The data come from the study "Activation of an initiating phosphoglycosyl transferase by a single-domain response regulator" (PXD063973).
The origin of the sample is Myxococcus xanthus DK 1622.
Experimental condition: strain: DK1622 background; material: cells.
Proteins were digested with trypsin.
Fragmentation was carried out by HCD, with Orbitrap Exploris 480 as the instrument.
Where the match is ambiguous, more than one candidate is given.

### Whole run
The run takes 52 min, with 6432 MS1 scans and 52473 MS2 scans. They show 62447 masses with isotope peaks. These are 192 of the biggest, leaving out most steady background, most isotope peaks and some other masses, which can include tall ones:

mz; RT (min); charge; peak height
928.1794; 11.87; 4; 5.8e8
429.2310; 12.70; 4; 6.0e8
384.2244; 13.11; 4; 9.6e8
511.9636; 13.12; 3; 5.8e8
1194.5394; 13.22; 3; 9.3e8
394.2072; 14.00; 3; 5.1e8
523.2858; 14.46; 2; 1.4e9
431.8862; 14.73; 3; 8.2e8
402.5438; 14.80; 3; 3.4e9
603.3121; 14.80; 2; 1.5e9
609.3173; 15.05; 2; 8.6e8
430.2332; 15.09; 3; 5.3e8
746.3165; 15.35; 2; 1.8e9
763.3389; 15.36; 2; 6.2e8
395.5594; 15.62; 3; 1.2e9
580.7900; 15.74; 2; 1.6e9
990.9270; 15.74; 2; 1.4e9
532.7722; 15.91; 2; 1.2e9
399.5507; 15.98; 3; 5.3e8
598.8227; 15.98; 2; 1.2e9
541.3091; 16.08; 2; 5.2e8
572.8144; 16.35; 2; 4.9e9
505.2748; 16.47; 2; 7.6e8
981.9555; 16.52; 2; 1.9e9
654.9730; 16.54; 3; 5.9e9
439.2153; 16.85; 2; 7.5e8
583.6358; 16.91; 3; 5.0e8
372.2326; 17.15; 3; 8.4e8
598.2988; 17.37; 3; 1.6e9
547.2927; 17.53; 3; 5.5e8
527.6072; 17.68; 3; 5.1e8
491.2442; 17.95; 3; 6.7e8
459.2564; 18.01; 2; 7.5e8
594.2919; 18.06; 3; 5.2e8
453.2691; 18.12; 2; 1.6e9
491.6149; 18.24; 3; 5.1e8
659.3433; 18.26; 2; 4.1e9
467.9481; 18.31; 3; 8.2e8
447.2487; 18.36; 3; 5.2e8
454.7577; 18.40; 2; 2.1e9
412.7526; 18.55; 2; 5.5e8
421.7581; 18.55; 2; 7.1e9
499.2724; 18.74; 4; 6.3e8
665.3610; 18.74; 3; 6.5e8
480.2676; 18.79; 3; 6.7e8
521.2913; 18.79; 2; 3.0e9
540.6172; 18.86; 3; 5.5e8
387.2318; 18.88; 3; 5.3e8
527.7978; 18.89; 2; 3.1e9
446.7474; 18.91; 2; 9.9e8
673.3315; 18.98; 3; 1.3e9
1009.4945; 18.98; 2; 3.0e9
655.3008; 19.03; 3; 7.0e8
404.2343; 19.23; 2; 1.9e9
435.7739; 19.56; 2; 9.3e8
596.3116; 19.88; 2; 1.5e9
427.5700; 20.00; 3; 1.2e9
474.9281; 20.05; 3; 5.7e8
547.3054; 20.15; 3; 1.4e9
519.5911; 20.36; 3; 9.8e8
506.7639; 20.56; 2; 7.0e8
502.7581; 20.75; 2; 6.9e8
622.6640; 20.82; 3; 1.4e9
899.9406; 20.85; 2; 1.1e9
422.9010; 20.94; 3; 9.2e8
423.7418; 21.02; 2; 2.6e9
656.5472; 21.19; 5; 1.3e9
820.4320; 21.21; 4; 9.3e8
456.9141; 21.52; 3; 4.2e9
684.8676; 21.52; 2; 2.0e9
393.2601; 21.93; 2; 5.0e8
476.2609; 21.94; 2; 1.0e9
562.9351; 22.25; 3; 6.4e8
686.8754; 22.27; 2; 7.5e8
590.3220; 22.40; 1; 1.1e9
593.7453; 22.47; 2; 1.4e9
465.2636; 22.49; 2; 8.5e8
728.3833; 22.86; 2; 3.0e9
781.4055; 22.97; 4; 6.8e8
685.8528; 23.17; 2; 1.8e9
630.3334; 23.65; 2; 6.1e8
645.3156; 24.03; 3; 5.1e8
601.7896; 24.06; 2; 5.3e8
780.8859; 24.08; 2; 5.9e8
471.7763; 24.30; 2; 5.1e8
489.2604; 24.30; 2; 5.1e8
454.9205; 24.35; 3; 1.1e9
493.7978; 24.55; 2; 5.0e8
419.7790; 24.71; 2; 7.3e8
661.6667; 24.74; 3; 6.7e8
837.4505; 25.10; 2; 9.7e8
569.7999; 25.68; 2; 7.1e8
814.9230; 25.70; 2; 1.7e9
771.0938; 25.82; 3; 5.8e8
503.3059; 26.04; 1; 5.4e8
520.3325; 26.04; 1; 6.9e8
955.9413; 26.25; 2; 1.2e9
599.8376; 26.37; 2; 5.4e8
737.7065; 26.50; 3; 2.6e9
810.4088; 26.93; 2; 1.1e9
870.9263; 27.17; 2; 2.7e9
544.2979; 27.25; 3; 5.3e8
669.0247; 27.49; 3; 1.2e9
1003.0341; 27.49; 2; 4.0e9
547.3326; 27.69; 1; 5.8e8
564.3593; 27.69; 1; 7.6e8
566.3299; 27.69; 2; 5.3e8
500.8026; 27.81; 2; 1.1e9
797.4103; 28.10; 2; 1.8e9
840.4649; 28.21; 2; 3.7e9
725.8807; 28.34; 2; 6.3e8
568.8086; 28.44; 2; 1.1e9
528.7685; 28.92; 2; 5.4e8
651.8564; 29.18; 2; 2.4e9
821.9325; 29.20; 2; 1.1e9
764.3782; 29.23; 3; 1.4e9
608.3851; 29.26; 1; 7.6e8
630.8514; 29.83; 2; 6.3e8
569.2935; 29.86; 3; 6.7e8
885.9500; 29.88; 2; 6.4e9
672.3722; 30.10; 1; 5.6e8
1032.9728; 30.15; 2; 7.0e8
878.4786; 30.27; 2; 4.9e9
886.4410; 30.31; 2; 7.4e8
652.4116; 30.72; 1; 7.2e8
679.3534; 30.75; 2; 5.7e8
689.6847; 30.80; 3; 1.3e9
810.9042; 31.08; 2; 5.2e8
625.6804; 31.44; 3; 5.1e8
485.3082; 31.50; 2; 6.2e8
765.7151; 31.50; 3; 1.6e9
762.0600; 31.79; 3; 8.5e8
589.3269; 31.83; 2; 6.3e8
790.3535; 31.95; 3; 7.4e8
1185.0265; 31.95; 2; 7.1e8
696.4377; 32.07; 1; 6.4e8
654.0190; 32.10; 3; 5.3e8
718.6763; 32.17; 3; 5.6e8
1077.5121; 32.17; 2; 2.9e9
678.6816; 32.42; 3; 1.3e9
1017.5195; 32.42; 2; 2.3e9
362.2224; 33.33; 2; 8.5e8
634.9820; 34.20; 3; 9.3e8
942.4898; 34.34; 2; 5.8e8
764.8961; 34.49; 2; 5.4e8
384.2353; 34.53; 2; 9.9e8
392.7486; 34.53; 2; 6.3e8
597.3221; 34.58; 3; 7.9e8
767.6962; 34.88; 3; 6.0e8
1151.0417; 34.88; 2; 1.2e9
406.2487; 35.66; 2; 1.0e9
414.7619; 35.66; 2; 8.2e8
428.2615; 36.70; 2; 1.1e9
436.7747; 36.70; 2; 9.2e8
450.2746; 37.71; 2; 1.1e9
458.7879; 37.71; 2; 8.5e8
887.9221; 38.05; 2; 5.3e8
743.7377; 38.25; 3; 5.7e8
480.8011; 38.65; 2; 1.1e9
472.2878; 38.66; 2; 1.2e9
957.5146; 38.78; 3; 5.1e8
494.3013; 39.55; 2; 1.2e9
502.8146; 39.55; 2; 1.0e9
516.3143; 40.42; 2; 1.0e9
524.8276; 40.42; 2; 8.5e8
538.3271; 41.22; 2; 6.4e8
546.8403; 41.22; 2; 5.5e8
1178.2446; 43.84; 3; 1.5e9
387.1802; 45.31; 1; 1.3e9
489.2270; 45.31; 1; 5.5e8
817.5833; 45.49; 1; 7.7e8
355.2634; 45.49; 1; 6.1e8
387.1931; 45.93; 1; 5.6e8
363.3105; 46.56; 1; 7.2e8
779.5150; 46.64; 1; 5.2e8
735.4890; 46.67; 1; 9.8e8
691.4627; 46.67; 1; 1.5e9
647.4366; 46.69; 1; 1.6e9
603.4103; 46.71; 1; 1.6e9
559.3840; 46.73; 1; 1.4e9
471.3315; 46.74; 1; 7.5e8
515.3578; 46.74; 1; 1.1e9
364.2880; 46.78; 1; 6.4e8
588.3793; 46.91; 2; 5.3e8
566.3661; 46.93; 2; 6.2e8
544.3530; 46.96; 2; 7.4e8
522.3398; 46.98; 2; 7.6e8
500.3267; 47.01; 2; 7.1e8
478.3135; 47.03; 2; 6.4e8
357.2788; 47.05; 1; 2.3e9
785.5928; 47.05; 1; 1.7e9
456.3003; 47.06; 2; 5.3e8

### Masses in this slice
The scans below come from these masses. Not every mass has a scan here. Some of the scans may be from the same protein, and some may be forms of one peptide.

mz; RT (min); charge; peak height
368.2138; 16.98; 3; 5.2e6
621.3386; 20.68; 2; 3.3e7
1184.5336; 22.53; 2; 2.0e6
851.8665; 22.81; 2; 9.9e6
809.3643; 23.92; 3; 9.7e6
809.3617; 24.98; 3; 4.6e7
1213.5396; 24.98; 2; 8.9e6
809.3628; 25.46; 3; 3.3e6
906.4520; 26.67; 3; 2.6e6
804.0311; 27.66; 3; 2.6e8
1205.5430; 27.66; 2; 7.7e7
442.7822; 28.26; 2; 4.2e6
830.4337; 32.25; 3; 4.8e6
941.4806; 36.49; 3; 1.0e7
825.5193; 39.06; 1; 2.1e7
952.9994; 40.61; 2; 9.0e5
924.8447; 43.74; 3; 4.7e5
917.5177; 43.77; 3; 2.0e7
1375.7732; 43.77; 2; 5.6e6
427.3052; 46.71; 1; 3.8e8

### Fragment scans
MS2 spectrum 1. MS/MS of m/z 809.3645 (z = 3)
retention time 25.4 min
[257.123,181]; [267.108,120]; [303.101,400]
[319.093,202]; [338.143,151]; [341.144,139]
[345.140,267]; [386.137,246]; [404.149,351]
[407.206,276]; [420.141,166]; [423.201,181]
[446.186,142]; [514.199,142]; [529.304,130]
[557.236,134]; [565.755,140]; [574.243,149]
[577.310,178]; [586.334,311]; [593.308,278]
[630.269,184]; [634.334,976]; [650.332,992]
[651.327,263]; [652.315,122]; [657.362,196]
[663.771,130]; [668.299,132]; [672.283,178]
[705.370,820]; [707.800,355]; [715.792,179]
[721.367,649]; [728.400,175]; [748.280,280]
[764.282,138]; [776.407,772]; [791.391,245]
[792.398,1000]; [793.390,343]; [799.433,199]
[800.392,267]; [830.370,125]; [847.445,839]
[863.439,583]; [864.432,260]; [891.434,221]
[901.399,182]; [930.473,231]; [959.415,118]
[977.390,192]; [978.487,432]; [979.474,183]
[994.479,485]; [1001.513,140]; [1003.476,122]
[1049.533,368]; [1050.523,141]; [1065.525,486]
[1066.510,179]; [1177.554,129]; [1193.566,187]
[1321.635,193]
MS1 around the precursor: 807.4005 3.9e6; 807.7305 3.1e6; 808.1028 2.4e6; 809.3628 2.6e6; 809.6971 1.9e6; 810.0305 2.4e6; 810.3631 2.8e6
Peak identities:
m/z 407.206: y(3)
m/z 577.310: y(5)
m/z 634.334: y(6)
m/z 705.370: y(7)
m/z 776.407: y(8)
m/z 847.445: y(9)
m/z 994.479: y(10)
m/z 1065.525: y(11)
m/z 1193.566: y(12)
m/z 1321.635: y(13)
m/z 303.101: b(2)
m/z 404.149: b(3)
m/z 748.280: b(6)
m/z 977.390: b(8)
m/z 1001.513: y(11)-CH4SO
m/z 652.315: y(13)-H2O++
m/z 386.137: b(3)-H2O
m/z 514.199: b(4)-H2O
m/z 257.123: internal AAGG
m/z 345.140: internal TQD
m/z 446.186: internal TQDT
First choice: [Acetyl]-METQDTQTQQQAM[Oxidation]AAAGGITMR [55%] / [Acetyl]-METQDTQTQQQAMAAAGGITM[Oxidation]R [45%]
Positional isomers that this scan does not fully resolve.

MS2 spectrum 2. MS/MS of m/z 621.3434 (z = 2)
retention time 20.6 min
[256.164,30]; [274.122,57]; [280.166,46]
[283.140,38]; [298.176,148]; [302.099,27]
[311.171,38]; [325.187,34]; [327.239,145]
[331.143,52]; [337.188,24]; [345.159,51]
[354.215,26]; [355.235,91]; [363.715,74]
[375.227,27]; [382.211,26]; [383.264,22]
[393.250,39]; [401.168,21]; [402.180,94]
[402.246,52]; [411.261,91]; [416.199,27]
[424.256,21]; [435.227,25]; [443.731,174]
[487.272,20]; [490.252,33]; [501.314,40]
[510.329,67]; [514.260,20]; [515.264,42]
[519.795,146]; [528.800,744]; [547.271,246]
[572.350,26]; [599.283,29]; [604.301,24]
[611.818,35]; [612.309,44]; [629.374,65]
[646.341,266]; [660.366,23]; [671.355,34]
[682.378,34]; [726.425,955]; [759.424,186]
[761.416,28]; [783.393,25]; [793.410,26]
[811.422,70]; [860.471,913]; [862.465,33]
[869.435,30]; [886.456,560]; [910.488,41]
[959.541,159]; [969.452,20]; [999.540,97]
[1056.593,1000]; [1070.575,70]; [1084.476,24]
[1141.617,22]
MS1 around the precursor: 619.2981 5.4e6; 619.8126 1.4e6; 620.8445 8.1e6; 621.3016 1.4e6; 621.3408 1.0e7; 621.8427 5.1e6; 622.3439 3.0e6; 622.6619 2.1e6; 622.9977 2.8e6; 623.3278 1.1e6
Peak identities:
m/z 375.227: y(3)
m/z 490.252: y(4)
m/z 547.271: y(5)
m/z 646.341: y(6)
m/z 759.424: y(7)
m/z 860.471: y(8)
m/z 959.541: y(9)
m/z 1056.593: y(10)
m/z 528.800: y(10)++
m/z 283.140: b(3)
m/z 382.211: b(4)
m/z 519.795: y(10)-H2O++
m/z 354.215: a(4)
m/z 280.166: internal PVT-H2O
m/z 298.176: internal PVT
m/z 302.099: internal GDE
m/z 325.187: internal QPV
m/z 401.168: internal VGDE
m/z 411.261: internal PVTL
m/z 510.329: internal PVTLV
First choice: GQPVTLVGDEVK [98%]
Probably mixed in: VAAIC[Carbamidomethyl]PGAVGAVR (2+, m/z 620.85): b(4) 355.235, y(4) 402.246, y(5) 501.314, b(5) 515.264, y(6) 572.350, y(7) 629.374, y(8) 726.425, y(9) 886.456, y(10) 999.540, y(11) 1070.575, y(12) 1141.617

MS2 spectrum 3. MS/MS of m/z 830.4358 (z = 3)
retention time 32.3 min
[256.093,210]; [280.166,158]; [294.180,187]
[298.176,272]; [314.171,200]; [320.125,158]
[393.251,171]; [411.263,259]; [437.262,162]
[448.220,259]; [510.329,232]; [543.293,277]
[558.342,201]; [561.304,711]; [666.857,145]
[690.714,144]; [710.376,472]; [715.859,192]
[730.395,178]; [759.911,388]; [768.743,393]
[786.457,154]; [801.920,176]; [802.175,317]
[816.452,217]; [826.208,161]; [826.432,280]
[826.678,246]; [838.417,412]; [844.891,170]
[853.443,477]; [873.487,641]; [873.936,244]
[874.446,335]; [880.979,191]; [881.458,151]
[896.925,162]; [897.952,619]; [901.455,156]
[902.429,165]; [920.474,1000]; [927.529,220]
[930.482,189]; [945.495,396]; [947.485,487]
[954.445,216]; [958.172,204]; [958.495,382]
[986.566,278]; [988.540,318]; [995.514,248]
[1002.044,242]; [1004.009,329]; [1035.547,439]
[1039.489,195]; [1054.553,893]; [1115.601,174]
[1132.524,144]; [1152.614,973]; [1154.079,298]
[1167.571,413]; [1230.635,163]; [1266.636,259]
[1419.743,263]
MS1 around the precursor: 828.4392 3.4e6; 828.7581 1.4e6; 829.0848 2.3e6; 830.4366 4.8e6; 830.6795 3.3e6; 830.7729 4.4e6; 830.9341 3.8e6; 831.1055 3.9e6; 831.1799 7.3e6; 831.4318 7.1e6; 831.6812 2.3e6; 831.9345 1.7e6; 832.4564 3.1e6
Peak identities:
m/z 294.180: y(2)
m/z 393.251: y(3)
m/z 853.443: y(7)
m/z 995.514: y(9)
m/z 1167.571: y(11)
m/z 1266.636: y(12)
m/z 897.952: y(17)++
m/z 947.485: y(18)++
m/z 1054.553: y(20)++
m/z 1152.614: y(22)++
m/z 768.743: y(22)+++
m/z 280.166: internal PVT-H2O
m/z 298.176: internal PVT
m/z 411.263: internal PVTL
m/z 510.329: internal PVTLV
First choice: GQPVTLVGDEVKVGDAAPDFTVFK [90%]
Probably mixed in: DGFKLPDETEGKIEELVSSGSIDSIRPTATK (4+, m/z 830.68): b(3) 320.125, b(4) 448.220, b(5) 561.304, b(8) 902.429, y(9) 988.540, b(10) 1132.524, y(14) 1419.743

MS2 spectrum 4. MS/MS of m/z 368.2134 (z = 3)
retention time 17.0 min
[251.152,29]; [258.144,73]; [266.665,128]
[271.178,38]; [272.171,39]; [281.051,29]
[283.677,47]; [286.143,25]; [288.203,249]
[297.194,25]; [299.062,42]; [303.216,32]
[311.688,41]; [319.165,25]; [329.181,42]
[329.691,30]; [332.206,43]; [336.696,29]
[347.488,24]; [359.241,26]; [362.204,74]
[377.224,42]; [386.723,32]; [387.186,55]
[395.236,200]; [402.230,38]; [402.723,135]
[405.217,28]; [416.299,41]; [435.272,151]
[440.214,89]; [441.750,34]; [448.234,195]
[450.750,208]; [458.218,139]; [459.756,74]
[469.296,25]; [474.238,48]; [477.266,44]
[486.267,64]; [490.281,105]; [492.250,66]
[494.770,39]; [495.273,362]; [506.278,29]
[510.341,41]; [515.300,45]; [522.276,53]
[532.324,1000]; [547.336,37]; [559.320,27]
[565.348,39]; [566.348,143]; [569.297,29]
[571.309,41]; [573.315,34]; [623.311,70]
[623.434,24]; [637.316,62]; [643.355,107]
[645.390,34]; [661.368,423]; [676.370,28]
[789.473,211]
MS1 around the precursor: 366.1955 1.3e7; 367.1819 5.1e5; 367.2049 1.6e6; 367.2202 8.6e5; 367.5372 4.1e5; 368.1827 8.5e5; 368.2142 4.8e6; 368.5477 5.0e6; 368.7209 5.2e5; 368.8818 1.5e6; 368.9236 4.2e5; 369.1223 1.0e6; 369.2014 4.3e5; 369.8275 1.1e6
Peak identities:
m/z 288.203: y(2)
m/z 435.272: y(3)
m/z 532.324: y(4)
m/z 266.665: y(4)++
m/z 661.368: y(5)
m/z 395.236: y(6)++
m/z 459.756: y(7)++
m/z 495.273: y(8)++
m/z 571.309: b(5)
m/z 271.178: y(2)-NH3
m/z 515.300: y(4)-NH3
m/z 643.355: y(5)-H2O
m/z 386.723: y(6)-NH3++
m/z 450.750: y(7)-H2O++
m/z 486.267: y(8)-H2O++
m/z 258.144: internal EK
m/z 329.181: internal AEK
m/z 387.186: internal EKE
First choice: LAEKEPFIR [99%]

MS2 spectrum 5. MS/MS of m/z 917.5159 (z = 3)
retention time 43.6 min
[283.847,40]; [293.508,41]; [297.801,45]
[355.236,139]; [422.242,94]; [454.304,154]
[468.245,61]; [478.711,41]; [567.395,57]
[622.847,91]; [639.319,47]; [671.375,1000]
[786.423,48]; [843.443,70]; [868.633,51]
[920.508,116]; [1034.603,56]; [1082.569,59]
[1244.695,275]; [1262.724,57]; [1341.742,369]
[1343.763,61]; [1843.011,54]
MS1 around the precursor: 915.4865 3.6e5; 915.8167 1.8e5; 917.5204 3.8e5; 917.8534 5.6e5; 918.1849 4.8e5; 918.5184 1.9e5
Peak identities:
m/z 920.508: y(8)
m/z 1244.695: y(12)
m/z 622.847: y(12)++
m/z 1341.742: y(13)
m/z 671.375: y(13)++
m/z 355.236: b(3)
m/z 454.304: b(4)
m/z 567.395: b(5)
m/z 1262.724: b(12)
m/z 422.242: internal PPGGL
First choice: IIQVLGPVVDVEFPPGGLPEVYTALK [90%]

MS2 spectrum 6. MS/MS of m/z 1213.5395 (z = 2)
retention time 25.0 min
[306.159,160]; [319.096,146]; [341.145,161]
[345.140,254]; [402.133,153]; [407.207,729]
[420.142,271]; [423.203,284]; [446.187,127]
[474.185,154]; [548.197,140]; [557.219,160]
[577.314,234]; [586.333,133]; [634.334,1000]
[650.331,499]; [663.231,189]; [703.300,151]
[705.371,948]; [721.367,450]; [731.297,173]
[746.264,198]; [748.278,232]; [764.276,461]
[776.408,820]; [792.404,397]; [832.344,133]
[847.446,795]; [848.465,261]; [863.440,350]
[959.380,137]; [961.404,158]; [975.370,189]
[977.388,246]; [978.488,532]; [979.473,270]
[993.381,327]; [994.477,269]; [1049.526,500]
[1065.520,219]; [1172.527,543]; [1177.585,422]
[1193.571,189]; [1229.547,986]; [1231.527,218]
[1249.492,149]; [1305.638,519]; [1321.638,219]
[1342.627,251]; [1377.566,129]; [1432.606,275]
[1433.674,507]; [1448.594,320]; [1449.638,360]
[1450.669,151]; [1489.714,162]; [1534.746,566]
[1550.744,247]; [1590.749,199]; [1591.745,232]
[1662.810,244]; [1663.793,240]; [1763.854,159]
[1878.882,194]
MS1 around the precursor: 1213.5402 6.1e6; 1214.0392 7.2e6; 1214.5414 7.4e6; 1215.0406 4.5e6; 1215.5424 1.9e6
Peak identities:
m/z 306.159: y(2)
m/z 407.207: y(3)
m/z 577.314: y(5)
m/z 634.334: y(6)
m/z 705.371: y(7)
m/z 776.408: y(8)
m/z 847.446: y(9)
m/z 978.488: y(10)
m/z 1049.526: y(11)
m/z 1177.585: y(12)
m/z 1305.638: y(13)
m/z 1534.746: y(15)
m/z 1662.810: y(16)
m/z 1763.854: y(17)
m/z 1878.882: y(18)
m/z 319.096: b(2)
m/z 420.142: b(3)
m/z 548.197: b(4)
m/z 663.231: b(5)
m/z 764.276: b(6)
m/z 993.381: b(8)
m/z 1249.492: b(10)
m/z 1377.566: b(11)
m/z 1448.594: b(12)
m/z 402.133: b(3)-H2O
m/z 746.264: b(6)-H2O
m/z 975.370: b(8)-H2O
m/z 345.140: internal TQD
m/z 446.187: internal TQDT
m/z 474.185: internal ETQD
First choice: [Acetyl]-M[Oxidation]ETQDTQTQQQAMAAAGGITMR [99%]

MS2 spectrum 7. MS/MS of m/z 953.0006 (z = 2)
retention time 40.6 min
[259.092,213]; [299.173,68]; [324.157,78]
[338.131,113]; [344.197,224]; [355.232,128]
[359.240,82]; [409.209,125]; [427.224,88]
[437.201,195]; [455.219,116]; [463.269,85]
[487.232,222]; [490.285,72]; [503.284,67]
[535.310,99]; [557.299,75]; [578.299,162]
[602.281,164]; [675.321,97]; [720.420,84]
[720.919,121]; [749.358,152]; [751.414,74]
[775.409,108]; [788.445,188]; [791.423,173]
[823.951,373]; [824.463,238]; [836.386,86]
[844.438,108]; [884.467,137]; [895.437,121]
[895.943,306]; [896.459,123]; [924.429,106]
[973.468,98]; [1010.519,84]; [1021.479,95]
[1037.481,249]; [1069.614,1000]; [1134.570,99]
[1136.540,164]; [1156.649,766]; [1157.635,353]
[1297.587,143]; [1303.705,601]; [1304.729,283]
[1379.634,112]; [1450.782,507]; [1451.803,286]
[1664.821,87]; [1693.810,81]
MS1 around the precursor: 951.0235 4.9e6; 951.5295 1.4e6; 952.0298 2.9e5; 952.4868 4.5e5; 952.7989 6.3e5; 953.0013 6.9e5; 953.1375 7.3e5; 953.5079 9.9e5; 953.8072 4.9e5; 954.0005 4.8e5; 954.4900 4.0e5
Peak identities:
m/z 788.445: y(7)
m/z 1069.614: y(10)
m/z 535.310: y(10)++
m/z 1156.649: y(11)
m/z 1303.705: y(12)
m/z 1450.782: y(13)
m/z 823.951: y(15)++
m/z 259.092: b(2)
m/z 455.219: b(4)
m/z 602.281: b(5)
m/z 749.358: b(6)
m/z 836.386: b(7)
m/z 338.131: b(3)-H2O
m/z 437.201: b(4)-H2O
m/z 344.197: internal PVF
m/z 578.299: internal PVFFS
First choice: EEPVFFSPALGAWVVTR [90%]

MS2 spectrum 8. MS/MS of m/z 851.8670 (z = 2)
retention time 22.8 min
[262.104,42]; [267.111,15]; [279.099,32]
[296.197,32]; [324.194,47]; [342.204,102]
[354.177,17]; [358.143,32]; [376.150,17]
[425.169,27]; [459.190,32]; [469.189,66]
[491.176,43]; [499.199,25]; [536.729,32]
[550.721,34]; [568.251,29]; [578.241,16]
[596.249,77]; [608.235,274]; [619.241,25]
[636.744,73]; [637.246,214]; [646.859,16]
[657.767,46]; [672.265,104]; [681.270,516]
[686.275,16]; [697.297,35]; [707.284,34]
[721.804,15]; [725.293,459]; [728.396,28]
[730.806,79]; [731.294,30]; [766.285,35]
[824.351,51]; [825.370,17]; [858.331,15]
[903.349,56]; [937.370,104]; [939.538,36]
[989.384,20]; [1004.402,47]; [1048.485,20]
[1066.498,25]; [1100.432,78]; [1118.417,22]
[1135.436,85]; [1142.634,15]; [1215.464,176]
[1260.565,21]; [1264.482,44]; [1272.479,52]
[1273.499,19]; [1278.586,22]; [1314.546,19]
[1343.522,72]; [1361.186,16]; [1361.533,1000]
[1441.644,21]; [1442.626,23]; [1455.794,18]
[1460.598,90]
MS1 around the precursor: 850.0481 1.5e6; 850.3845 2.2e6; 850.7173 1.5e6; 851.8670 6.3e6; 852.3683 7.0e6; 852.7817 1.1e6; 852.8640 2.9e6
Peak identities:
m/z 262.104: y(3)
m/z 425.169: y(4)
m/z 637.246: y(6)
m/z 766.285: y(7)
m/z 903.349: y(8)
m/z 1004.402: y(9)
m/z 1135.436: y(10)
m/z 1264.482: y(11)
m/z 1361.533: y(12)
m/z 681.270: y(12)++
m/z 1460.598: y(13)
m/z 730.806: y(13)++
m/z 342.204: b(3)
m/z 1066.498: b(9)
m/z 1278.586: b(11)
m/z 1441.644: b(12)
m/z 619.241: y(6)-H2O
m/z 1343.522: y(12)-H2O
m/z 672.265: y(12)-H2O++
m/z 721.804: y(13)-H2O++
m/z 324.194: b(3)-H2O
m/z 1048.485: b(9)-H2O
m/z 1260.565: b(11)-H2O
m/z 267.111: internal HE
m/z 279.099: internal DY
m/z 358.143: internal PEM
m/z 376.150: internal PDY
m/z 459.190: internal PEMT
m/z 491.176: internal PDYD
m/z 499.199: internal EMTH
m/z 596.249: internal PEMTH
m/z 725.293: internal PEMTHE
First choice: EIVPEMTHEPDYDGA [99%]

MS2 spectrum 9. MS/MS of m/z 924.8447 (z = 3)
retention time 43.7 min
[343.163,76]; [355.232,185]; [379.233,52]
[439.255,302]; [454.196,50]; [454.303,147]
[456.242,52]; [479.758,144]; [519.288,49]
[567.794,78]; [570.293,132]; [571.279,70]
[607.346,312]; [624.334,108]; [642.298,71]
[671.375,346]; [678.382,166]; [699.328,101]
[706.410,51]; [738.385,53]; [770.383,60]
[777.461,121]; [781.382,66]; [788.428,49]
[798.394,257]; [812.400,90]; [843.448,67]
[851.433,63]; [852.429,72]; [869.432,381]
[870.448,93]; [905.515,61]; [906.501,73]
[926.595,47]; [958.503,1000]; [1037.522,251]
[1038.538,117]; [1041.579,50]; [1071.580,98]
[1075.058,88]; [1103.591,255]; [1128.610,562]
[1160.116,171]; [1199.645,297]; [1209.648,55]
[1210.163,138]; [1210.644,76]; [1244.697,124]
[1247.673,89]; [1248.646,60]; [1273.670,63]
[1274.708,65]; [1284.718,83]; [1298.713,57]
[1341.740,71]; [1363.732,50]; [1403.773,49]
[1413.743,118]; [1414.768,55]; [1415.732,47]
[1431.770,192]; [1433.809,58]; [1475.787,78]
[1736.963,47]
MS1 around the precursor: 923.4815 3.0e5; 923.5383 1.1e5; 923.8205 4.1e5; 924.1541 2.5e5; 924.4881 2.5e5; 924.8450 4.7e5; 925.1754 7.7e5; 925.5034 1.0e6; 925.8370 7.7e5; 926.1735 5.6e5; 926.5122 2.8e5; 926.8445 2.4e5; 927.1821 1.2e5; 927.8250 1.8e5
Peak identities:
m/z 1244.697: y(12)
m/z 1341.740: y(13)
m/z 671.375: y(13)++
m/z 1075.058: y(20)++
m/z 1103.591: y(21)++
m/z 1160.116: y(22)++
m/z 1209.648: y(23)++
m/z 1273.670: y(24)++
m/z 355.232: b(3)
m/z 454.303: b(4)
m/z 1284.718: b(12)
m/z 1431.770: b(13)
m/z 1414.768: b(13)-NH3
m/z 439.255: internal LPEV
m/z 519.288: internal PPGGLP
First choice: IIQVLGPVVDVEFPPGGLPEVYTALK + a sodium ion in place of a proton (+21.982 Da) (site open) [40%] / anything else [60%]

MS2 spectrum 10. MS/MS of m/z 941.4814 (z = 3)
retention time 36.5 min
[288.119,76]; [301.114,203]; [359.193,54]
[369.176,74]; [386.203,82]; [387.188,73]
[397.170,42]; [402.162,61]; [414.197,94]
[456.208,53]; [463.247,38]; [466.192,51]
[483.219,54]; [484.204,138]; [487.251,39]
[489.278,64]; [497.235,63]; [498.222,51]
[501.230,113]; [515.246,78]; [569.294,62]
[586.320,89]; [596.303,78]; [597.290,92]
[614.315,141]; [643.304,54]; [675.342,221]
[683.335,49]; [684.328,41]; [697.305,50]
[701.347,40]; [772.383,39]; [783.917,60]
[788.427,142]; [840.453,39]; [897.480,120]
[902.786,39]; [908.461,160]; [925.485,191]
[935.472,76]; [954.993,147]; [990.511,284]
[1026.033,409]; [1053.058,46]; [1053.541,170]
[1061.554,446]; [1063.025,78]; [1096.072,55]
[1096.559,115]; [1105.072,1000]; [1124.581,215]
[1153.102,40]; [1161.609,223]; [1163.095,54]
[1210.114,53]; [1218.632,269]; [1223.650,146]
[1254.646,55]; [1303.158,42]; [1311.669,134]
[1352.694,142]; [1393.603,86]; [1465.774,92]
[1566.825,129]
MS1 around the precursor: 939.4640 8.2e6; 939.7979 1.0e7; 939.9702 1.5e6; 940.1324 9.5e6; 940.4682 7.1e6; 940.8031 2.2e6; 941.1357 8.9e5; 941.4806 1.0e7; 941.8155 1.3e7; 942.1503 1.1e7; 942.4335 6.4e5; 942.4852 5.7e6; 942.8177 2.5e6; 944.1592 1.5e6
Peak identities:
m/z 489.278: y(4)
m/z 675.342: y(6)
m/z 788.427: y(7)
m/z 925.485: y(8)
m/z 463.247: y(8)++
m/z 1053.541: y(9)
m/z 1124.581: y(10)
m/z 1223.650: y(11)
m/z 1352.694: y(12)
m/z 1465.774: y(13)
m/z 1566.825: y(14)
m/z 783.917: y(14)++
m/z 840.453: y(15)++
m/z 897.480: y(16)++
m/z 954.993: y(17)++
m/z 990.511: y(18)++
m/z 1026.033: y(19)++
m/z 1061.554: y(20)++
m/z 1105.072: y(21)++
m/z 1161.609: y(22)++
m/z 1218.632: y(23)++
m/z 1311.669: y(25)++
m/z 387.188: b(4)
m/z 501.230: b(5)
m/z 614.315: b(6)
m/z 701.347: b(7)
m/z 772.383: b(8)
m/z 386.203: y(7)-NH3++
m/z 908.461: y(8)-NH3
m/z 1096.559: y(21)-NH3++
m/z 1153.102: y(22)-NH3++
m/z 1210.114: y(23)-NH3++
m/z 1303.158: y(25)-NH3++
m/z 369.176: b(4)-H2O
m/z 483.219: b(5)-H2O
m/z 484.204: b(5)-NH3
m/z 596.303: b(6)-H2O
m/z 597.290: b(6)-NH3
m/z 683.335: b(7)-H2O
m/z 359.193: a(4)
m/z 586.320: a(6)
m/z 935.472: precursor-H2O+++
m/z 288.119: internal TN[Deamidated]A
m/z 301.114: internal N[Deamidated]AN
m/z 402.162: internal TN[Deamidated]AN
m/z 414.197: internal N[Deamidated]ANL
First choice: VTN[Deamidated]ANLSAAADNLTLEVAQHLGENTVR [80%] / VTNAN[Deamidated]LSAAADNLTLEVAQHLGENTVR [10%]
Positional isomers that this scan does not fully resolve.

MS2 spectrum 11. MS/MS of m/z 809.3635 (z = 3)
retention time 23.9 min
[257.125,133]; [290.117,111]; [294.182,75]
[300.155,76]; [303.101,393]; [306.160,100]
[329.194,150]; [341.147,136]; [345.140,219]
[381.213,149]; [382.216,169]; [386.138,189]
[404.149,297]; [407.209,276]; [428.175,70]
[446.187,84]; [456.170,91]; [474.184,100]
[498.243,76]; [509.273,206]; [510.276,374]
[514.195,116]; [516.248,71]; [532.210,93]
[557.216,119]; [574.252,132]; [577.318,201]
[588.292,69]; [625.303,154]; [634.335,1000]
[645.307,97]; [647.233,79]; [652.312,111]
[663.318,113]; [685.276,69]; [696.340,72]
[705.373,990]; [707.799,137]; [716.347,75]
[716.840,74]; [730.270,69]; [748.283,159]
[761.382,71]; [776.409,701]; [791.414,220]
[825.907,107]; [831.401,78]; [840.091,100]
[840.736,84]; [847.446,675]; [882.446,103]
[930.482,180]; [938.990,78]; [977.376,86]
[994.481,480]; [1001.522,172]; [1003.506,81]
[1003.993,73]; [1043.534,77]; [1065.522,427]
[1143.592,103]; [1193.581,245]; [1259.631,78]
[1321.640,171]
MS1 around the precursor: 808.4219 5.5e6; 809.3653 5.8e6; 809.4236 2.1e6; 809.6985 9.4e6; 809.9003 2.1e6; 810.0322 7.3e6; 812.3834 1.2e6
The same neutral mass as scan 6, in a different charge state. A modification may sit on another residue here, which would move the fragments between the two sites. The peaks in common include scan 6's y(2), y(3), y(5), y(6), y(7), y(8) and y(9).
Peak identities:
m/z 306.160: y(2)
m/z 407.209: y(3)
m/z 577.318: y(5)
m/z 634.335: y(6)
m/z 705.373: y(7)
m/z 776.409: y(8)
m/z 847.446: y(9)
m/z 994.481: y(10)
m/z 1065.522: y(11)
m/z 1193.581: y(12)
m/z 1321.640: y(13)
m/z 303.101: b(2)
m/z 404.149: b(3)
m/z 532.210: b(4)
m/z 647.233: b(5)
m/z 748.283: b(6)
m/z 930.482: y(10)-CH4SO
m/z 1001.522: y(11)-CH4SO
m/z 588.292: y(12)-H2O++
m/z 652.312: y(13)-H2O++
m/z 716.347: y(14)-H2O++
m/z 716.840: y(14)-NH3++
m/z 831.401: y(16)-NH3++
m/z 386.138: b(3)-H2O
m/z 514.195: b(4)-H2O
m/z 730.270: b(6)-H2O
m/z 257.125: internal QQ
m/z 290.117: internal AM[Oxidation]A
m/z 345.140: internal TQD
m/z 446.187: internal TQDT
m/z 474.184: internal ETQD
First choice: [Acetyl]-METQDTQTQQQAM[Oxidation]AAAGGITMR [99%]

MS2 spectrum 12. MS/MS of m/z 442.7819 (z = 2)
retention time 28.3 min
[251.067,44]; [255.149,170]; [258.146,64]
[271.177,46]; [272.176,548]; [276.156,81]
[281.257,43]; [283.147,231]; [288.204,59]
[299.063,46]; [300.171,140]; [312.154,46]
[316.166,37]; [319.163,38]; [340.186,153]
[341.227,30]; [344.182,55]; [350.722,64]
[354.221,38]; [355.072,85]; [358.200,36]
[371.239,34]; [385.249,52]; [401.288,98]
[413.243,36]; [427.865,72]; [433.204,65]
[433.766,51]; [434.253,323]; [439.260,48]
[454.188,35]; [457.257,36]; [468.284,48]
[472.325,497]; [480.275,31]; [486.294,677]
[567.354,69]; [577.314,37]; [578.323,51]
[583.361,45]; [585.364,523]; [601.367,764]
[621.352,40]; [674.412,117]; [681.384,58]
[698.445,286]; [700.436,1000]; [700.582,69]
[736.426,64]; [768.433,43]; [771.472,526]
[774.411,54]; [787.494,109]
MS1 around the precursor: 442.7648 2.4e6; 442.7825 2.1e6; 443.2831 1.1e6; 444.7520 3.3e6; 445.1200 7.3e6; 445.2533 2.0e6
Peak identities:
m/z 288.204: y(2)
m/z 401.288: y(3)
m/z 472.325: y(4)
m/z 601.367: y(5)
m/z 700.436: y(6)
m/z 350.722: y(6)++
m/z 771.472: y(7)
m/z 413.243: b(4)
m/z 271.177: y(2)-NH3
m/z 583.361: y(5)-H2O
First choice: LAVEALLR [99%]

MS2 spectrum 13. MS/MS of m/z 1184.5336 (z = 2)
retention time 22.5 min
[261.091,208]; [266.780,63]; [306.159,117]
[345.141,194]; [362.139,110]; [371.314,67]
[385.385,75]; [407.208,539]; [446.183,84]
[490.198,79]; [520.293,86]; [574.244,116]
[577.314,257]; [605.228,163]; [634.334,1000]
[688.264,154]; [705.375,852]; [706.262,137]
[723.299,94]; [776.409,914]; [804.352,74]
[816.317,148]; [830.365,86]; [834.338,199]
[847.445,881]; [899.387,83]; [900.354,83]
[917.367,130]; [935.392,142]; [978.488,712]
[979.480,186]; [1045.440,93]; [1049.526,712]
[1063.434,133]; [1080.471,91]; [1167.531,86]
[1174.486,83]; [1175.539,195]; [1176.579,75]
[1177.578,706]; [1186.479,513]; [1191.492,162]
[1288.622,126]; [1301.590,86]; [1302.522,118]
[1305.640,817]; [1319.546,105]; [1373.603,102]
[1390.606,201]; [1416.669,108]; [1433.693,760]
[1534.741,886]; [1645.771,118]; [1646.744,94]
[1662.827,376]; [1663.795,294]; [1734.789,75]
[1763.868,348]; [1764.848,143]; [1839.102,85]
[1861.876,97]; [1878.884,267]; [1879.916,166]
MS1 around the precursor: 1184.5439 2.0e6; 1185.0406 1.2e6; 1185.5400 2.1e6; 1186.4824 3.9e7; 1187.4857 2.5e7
Relative to scan 6, this peptide measures about 58.01 Da lighter. Recurring here: that scan's y(10), y(11), y(12), y(13), y(15), y(16), y(17) and y(18). Moved by the same mass: that scan's b(2) to 261.091, b(3) to 362.139, b(5) to 605.228, b(6) to 706.262, b(10) to 1191.492.
Peak identities:
m/z 306.159: y(2)
m/z 407.208: y(3)
m/z 520.293: y(4)
m/z 577.314: y(5)
m/z 634.334: y(6)
m/z 705.375: y(7)
m/z 776.409: y(8)
m/z 847.445: y(9)
m/z 978.488: y(10)
m/z 1049.526: y(11)
m/z 1177.578: y(12)
m/z 1305.640: y(13)
m/z 1433.693: y(14)
m/z 1534.741: y(15)
m/z 1662.827: y(16)
m/z 1763.868: y(17)
m/z 1878.884: y(18)
m/z 261.091: b(2)
m/z 362.139: b(3)
m/z 490.198: b(4)
m/z 605.228: b(5)
m/z 706.262: b(6)
m/z 834.338: b(7)
m/z 935.392: b(8)
m/z 1063.434: b(9)
m/z 1191.492: b(10)
m/z 1319.546: b(11)
m/z 1390.606: b(12)
m/z 1288.622: y(13)-NH3
m/z 1416.669: y(14)-NH3
m/z 1645.771: y(16)-NH3
m/z 1861.876: y(18)-NH3
m/z 688.264: b(6)-H2O
m/z 816.317: b(7)-H2O
m/z 917.367: b(8)-H2O
m/z 1045.440: b(9)-H2O
m/z 1174.486: b(10)-NH3
m/z 1302.522: b(11)-NH3
m/z 1175.539: precursor-H2O++
m/z 345.141: internal TQD
First choice: METQDTQTQQQAMAAAGGITMR [99%]

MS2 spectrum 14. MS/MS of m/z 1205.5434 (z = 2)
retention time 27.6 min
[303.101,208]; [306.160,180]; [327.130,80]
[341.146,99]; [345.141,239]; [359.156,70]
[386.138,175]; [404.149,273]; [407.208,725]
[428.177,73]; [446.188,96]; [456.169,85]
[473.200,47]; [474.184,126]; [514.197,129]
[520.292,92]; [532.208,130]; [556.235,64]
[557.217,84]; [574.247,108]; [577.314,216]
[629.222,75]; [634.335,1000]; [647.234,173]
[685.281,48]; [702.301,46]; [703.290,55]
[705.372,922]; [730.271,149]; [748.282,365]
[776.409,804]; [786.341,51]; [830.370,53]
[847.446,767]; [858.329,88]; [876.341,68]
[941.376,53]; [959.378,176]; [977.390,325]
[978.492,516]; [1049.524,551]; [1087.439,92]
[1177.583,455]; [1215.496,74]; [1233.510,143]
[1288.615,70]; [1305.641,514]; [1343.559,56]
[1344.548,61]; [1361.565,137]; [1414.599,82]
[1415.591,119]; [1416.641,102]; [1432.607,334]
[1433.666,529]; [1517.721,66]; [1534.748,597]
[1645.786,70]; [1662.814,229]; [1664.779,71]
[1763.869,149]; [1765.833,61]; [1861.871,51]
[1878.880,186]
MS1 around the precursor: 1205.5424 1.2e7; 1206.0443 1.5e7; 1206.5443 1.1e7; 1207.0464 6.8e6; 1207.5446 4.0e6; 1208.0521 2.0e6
Compared with scan 6, the neutral mass is about 15.99 Da lighter. Shared peaks include that scan's y(10), y(11), y(12), y(13), y(15), y(16), y(17) and y(18). Moved by the same mass: scan 6's b(2) to 303.101, b(3) to 404.149, b(4) to 532.208, b(5) to 647.234, b(6) to 748.282.
Peak identities:
m/z 306.160: y(2)
m/z 407.208: y(3)
m/z 520.292: y(4)
m/z 577.314: y(5)
m/z 634.335: y(6)
m/z 705.372: y(7)
m/z 776.409: y(8)
m/z 847.446: y(9)
m/z 978.492: y(10)
m/z 1049.524: y(11)
m/z 1177.583: y(12)
m/z 1305.641: y(13)
m/z 1534.748: y(15)
m/z 1662.814: y(16)
m/z 1763.869: y(17)
m/z 1878.880: y(18)
m/z 303.101: b(2)
m/z 404.149: b(3)
m/z 532.208: b(4)
m/z 647.234: b(5)
m/z 748.282: b(6)
m/z 876.341: b(7)
m/z 977.390: b(8)
m/z 1233.510: b(10)
m/z 1361.565: b(11)
m/z 1432.607: b(12)
m/z 1288.615: y(13)-NH3
m/z 1517.721: y(15)-NH3
m/z 1645.786: y(16)-NH3
m/z 1861.871: y(18)-NH3
m/z 386.138: b(3)-H2O
m/z 514.197: b(4)-H2O
m/z 629.222: b(5)-H2O
m/z 730.271: b(6)-H2O
m/z 858.329: b(7)-H2O
m/z 959.378: b(8)-H2O
m/z 1087.439: b(9)-H2O
m/z 1215.496: b(10)-H2O
m/z 1343.559: b(11)-H2O
m/z 1344.548: b(11)-NH3
m/z 1414.599: b(12)-H2O
m/z 327.130: internal TQD-H2O
m/z 341.146: internal ETQ-H2O
m/z 345.141: internal TQD
m/z 359.156: internal ETQ
m/z 446.188: internal TQDT
m/z 473.200: internal QDTQ
m/z 474.184: internal ETQD
m/z 1415.591: b(12)-H2O isotope
First choice: [Acetyl]-METQDTQTQQQAMAAAGGITMR [99%]

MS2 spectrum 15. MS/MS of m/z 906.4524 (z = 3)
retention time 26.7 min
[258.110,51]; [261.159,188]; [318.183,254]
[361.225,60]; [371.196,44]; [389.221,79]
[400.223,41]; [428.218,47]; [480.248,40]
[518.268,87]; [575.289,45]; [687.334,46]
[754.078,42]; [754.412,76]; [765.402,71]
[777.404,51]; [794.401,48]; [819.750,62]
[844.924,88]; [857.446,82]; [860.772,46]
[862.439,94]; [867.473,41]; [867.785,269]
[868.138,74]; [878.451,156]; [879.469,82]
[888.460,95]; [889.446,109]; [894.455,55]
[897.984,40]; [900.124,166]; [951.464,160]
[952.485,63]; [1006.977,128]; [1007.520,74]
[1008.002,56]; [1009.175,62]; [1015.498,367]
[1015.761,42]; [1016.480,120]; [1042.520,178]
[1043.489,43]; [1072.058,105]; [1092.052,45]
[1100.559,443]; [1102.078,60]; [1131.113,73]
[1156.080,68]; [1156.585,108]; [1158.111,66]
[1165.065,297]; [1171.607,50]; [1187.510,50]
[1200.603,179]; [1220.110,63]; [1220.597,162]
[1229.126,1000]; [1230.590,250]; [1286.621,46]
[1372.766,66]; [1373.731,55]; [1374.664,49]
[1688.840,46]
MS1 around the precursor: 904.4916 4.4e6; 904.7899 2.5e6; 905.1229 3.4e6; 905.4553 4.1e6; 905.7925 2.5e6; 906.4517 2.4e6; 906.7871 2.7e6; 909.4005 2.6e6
Peak identities:
m/z 480.248: y(4)
m/z 765.402: y(6)
m/z 1171.607: y(9)
m/z 1286.621: y(10)
m/z 687.334: y(11)++
m/z 794.401: y(13)++
m/z 1688.840: y(14)
m/z 844.924: y(14)++
m/z 894.455: y(15)++
m/z 951.464: y(16)++
m/z 1015.498: y(17)++
m/z 1072.058: y(18)++
m/z 1100.559: y(19)++
m/z 1165.065: y(20)++
m/z 1200.603: y(21)++
m/z 1229.126: y(22)++
m/z 819.750: y(22)+++
m/z 261.159: b(2)
m/z 318.183: b(3)
m/z 389.221: b(4)
m/z 518.268: b(5)
m/z 575.289: b(6)
m/z 1006.977: y(17)-NH3++
m/z 1092.052: y(19)-NH3++
m/z 1156.080: y(20)-H2O++
m/z 1156.585: y(20)-NH3++
m/z 1220.110: y(22)-H2O++
m/z 1220.597: y(22)-NH3++
m/z 361.225: a(4)
m/z 258.110: internal GAE
m/z 371.196: internal IGAE
m/z 428.218: internal EGIQ
First choice: FIGAEGIQNVTTLSDYKDREFGEK [99%]

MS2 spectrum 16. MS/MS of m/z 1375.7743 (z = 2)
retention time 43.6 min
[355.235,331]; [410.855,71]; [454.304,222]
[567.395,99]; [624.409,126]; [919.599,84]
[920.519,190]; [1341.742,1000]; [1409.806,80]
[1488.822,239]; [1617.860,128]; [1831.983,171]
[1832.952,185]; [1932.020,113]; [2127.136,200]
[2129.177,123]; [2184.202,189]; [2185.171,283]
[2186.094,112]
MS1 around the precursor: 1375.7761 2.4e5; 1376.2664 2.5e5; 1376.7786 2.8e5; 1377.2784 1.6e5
The same neutral mass as scan 5, in a different charge state and at about the same time. Shared peaks include scan 5's b(3), b(4), b(5), y(8) and y(13).
Peak identities:
m/z 920.519: y(8)
m/z 1341.742: y(13)
m/z 1488.822: y(14)
m/z 1617.860: y(15)
m/z 1831.983: y(17)
m/z 2127.136: y(20)
m/z 355.235: b(3)
m/z 454.304: b(4)
m/z 567.395: b(5)
m/z 624.409: b(6)
m/z 919.599: b(9)
m/z 1409.806: b(13)
First choice: IIQVLGPVVDVEFPPGGLPEVYTALK [90%]

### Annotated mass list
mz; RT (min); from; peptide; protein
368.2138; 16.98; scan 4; LAEKEPFIR; Cytochrome P450 family protein (Q1D2P8)
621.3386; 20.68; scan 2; GQPVTLVGDEVK; tpx
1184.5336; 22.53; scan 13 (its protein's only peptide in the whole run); METQDTQTQQQAMAAAGGITMR; rpsB (rests on one peptide)
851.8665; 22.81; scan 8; EIVPEMTHEPDYDGA; tpx
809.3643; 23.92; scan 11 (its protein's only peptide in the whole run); [Acetyl]-METQDTQTQQQAM[Oxidation]AAAGGITMR; rpsB (rests on one peptide)
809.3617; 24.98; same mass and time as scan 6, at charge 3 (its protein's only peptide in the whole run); [Acetyl]-M[Oxidation]ETQDTQTQQQAMAAAGGITMR; rpsB (rests on one peptide)
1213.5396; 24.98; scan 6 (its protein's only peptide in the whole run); [Acetyl]-M[Oxidation]ETQDTQTQQQAMAAAGGITMR; rpsB (rests on one peptide)
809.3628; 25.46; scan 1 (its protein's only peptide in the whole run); [Acetyl]-METQDTQTQQQAM[Oxidation]AAAGGITMR (site uncertain); rpsB (rests on one peptide)
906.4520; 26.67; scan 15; FIGAEGIQNVTTLSDYKDREFGEK; tpx
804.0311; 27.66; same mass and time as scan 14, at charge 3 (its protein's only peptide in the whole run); [Acetyl]-METQDTQTQQQAMAAAGGITMR; rpsB (rests on one peptide)
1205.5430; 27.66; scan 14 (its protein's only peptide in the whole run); [Acetyl]-METQDTQTQQQAMAAAGGITMR; rpsB (rests on one peptide)
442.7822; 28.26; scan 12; LAVEALLR; Cytochrome P450 family protein (Q1D2P8)
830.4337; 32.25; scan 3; GQPVTLVGDEVKVGDAAPDFTVFK; tpx
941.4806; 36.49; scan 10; VTN[Deamidated]ANLSAAADNLTLEVAQHLGENTVR (site uncertain); atpD
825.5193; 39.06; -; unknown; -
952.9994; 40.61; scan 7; EEPVFFSPALGAWVVTR; Cytochrome P450 family protein (Q1D2P8)
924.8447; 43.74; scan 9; IIQVLGPVVDVEFPPGGLPEVYTALK with a sodium ion in place of a proton (+21.982 Da); the site is not settled (only a guess); atpD, if the peptide is right
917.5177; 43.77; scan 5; IIQVLGPVVDVEFPPGGLPEVYTALK; atpD
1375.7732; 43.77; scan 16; IIQVLGPVVDVEFPPGGLPEVYTALK; atpD
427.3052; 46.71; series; probably a PEG-type polymer or detergent, in a series with steps of C2H4O; -

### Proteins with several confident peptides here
- Scans 2, 3, 8 and 15: 4 peptides of Thiol peroxidase (tpx, Q1CYA4). These scans cover residues 12-35, 98-121 and 149-163 of its 171 residues.
- Scans 4, 7 and 12: 3 peptides of Cytochrome P450 family protein (MXAN_4919, Q1D2P8). These scans cover residues 35-51, 120-128 and 375-382 of its 421 residues.
- Scans 5, 10 and 16: 2 peptides of ATP synthase subunit beta (atpD, Q1CX36). These scans cover residues 11-63 of its 481 residues. Scan 9 may belong here too.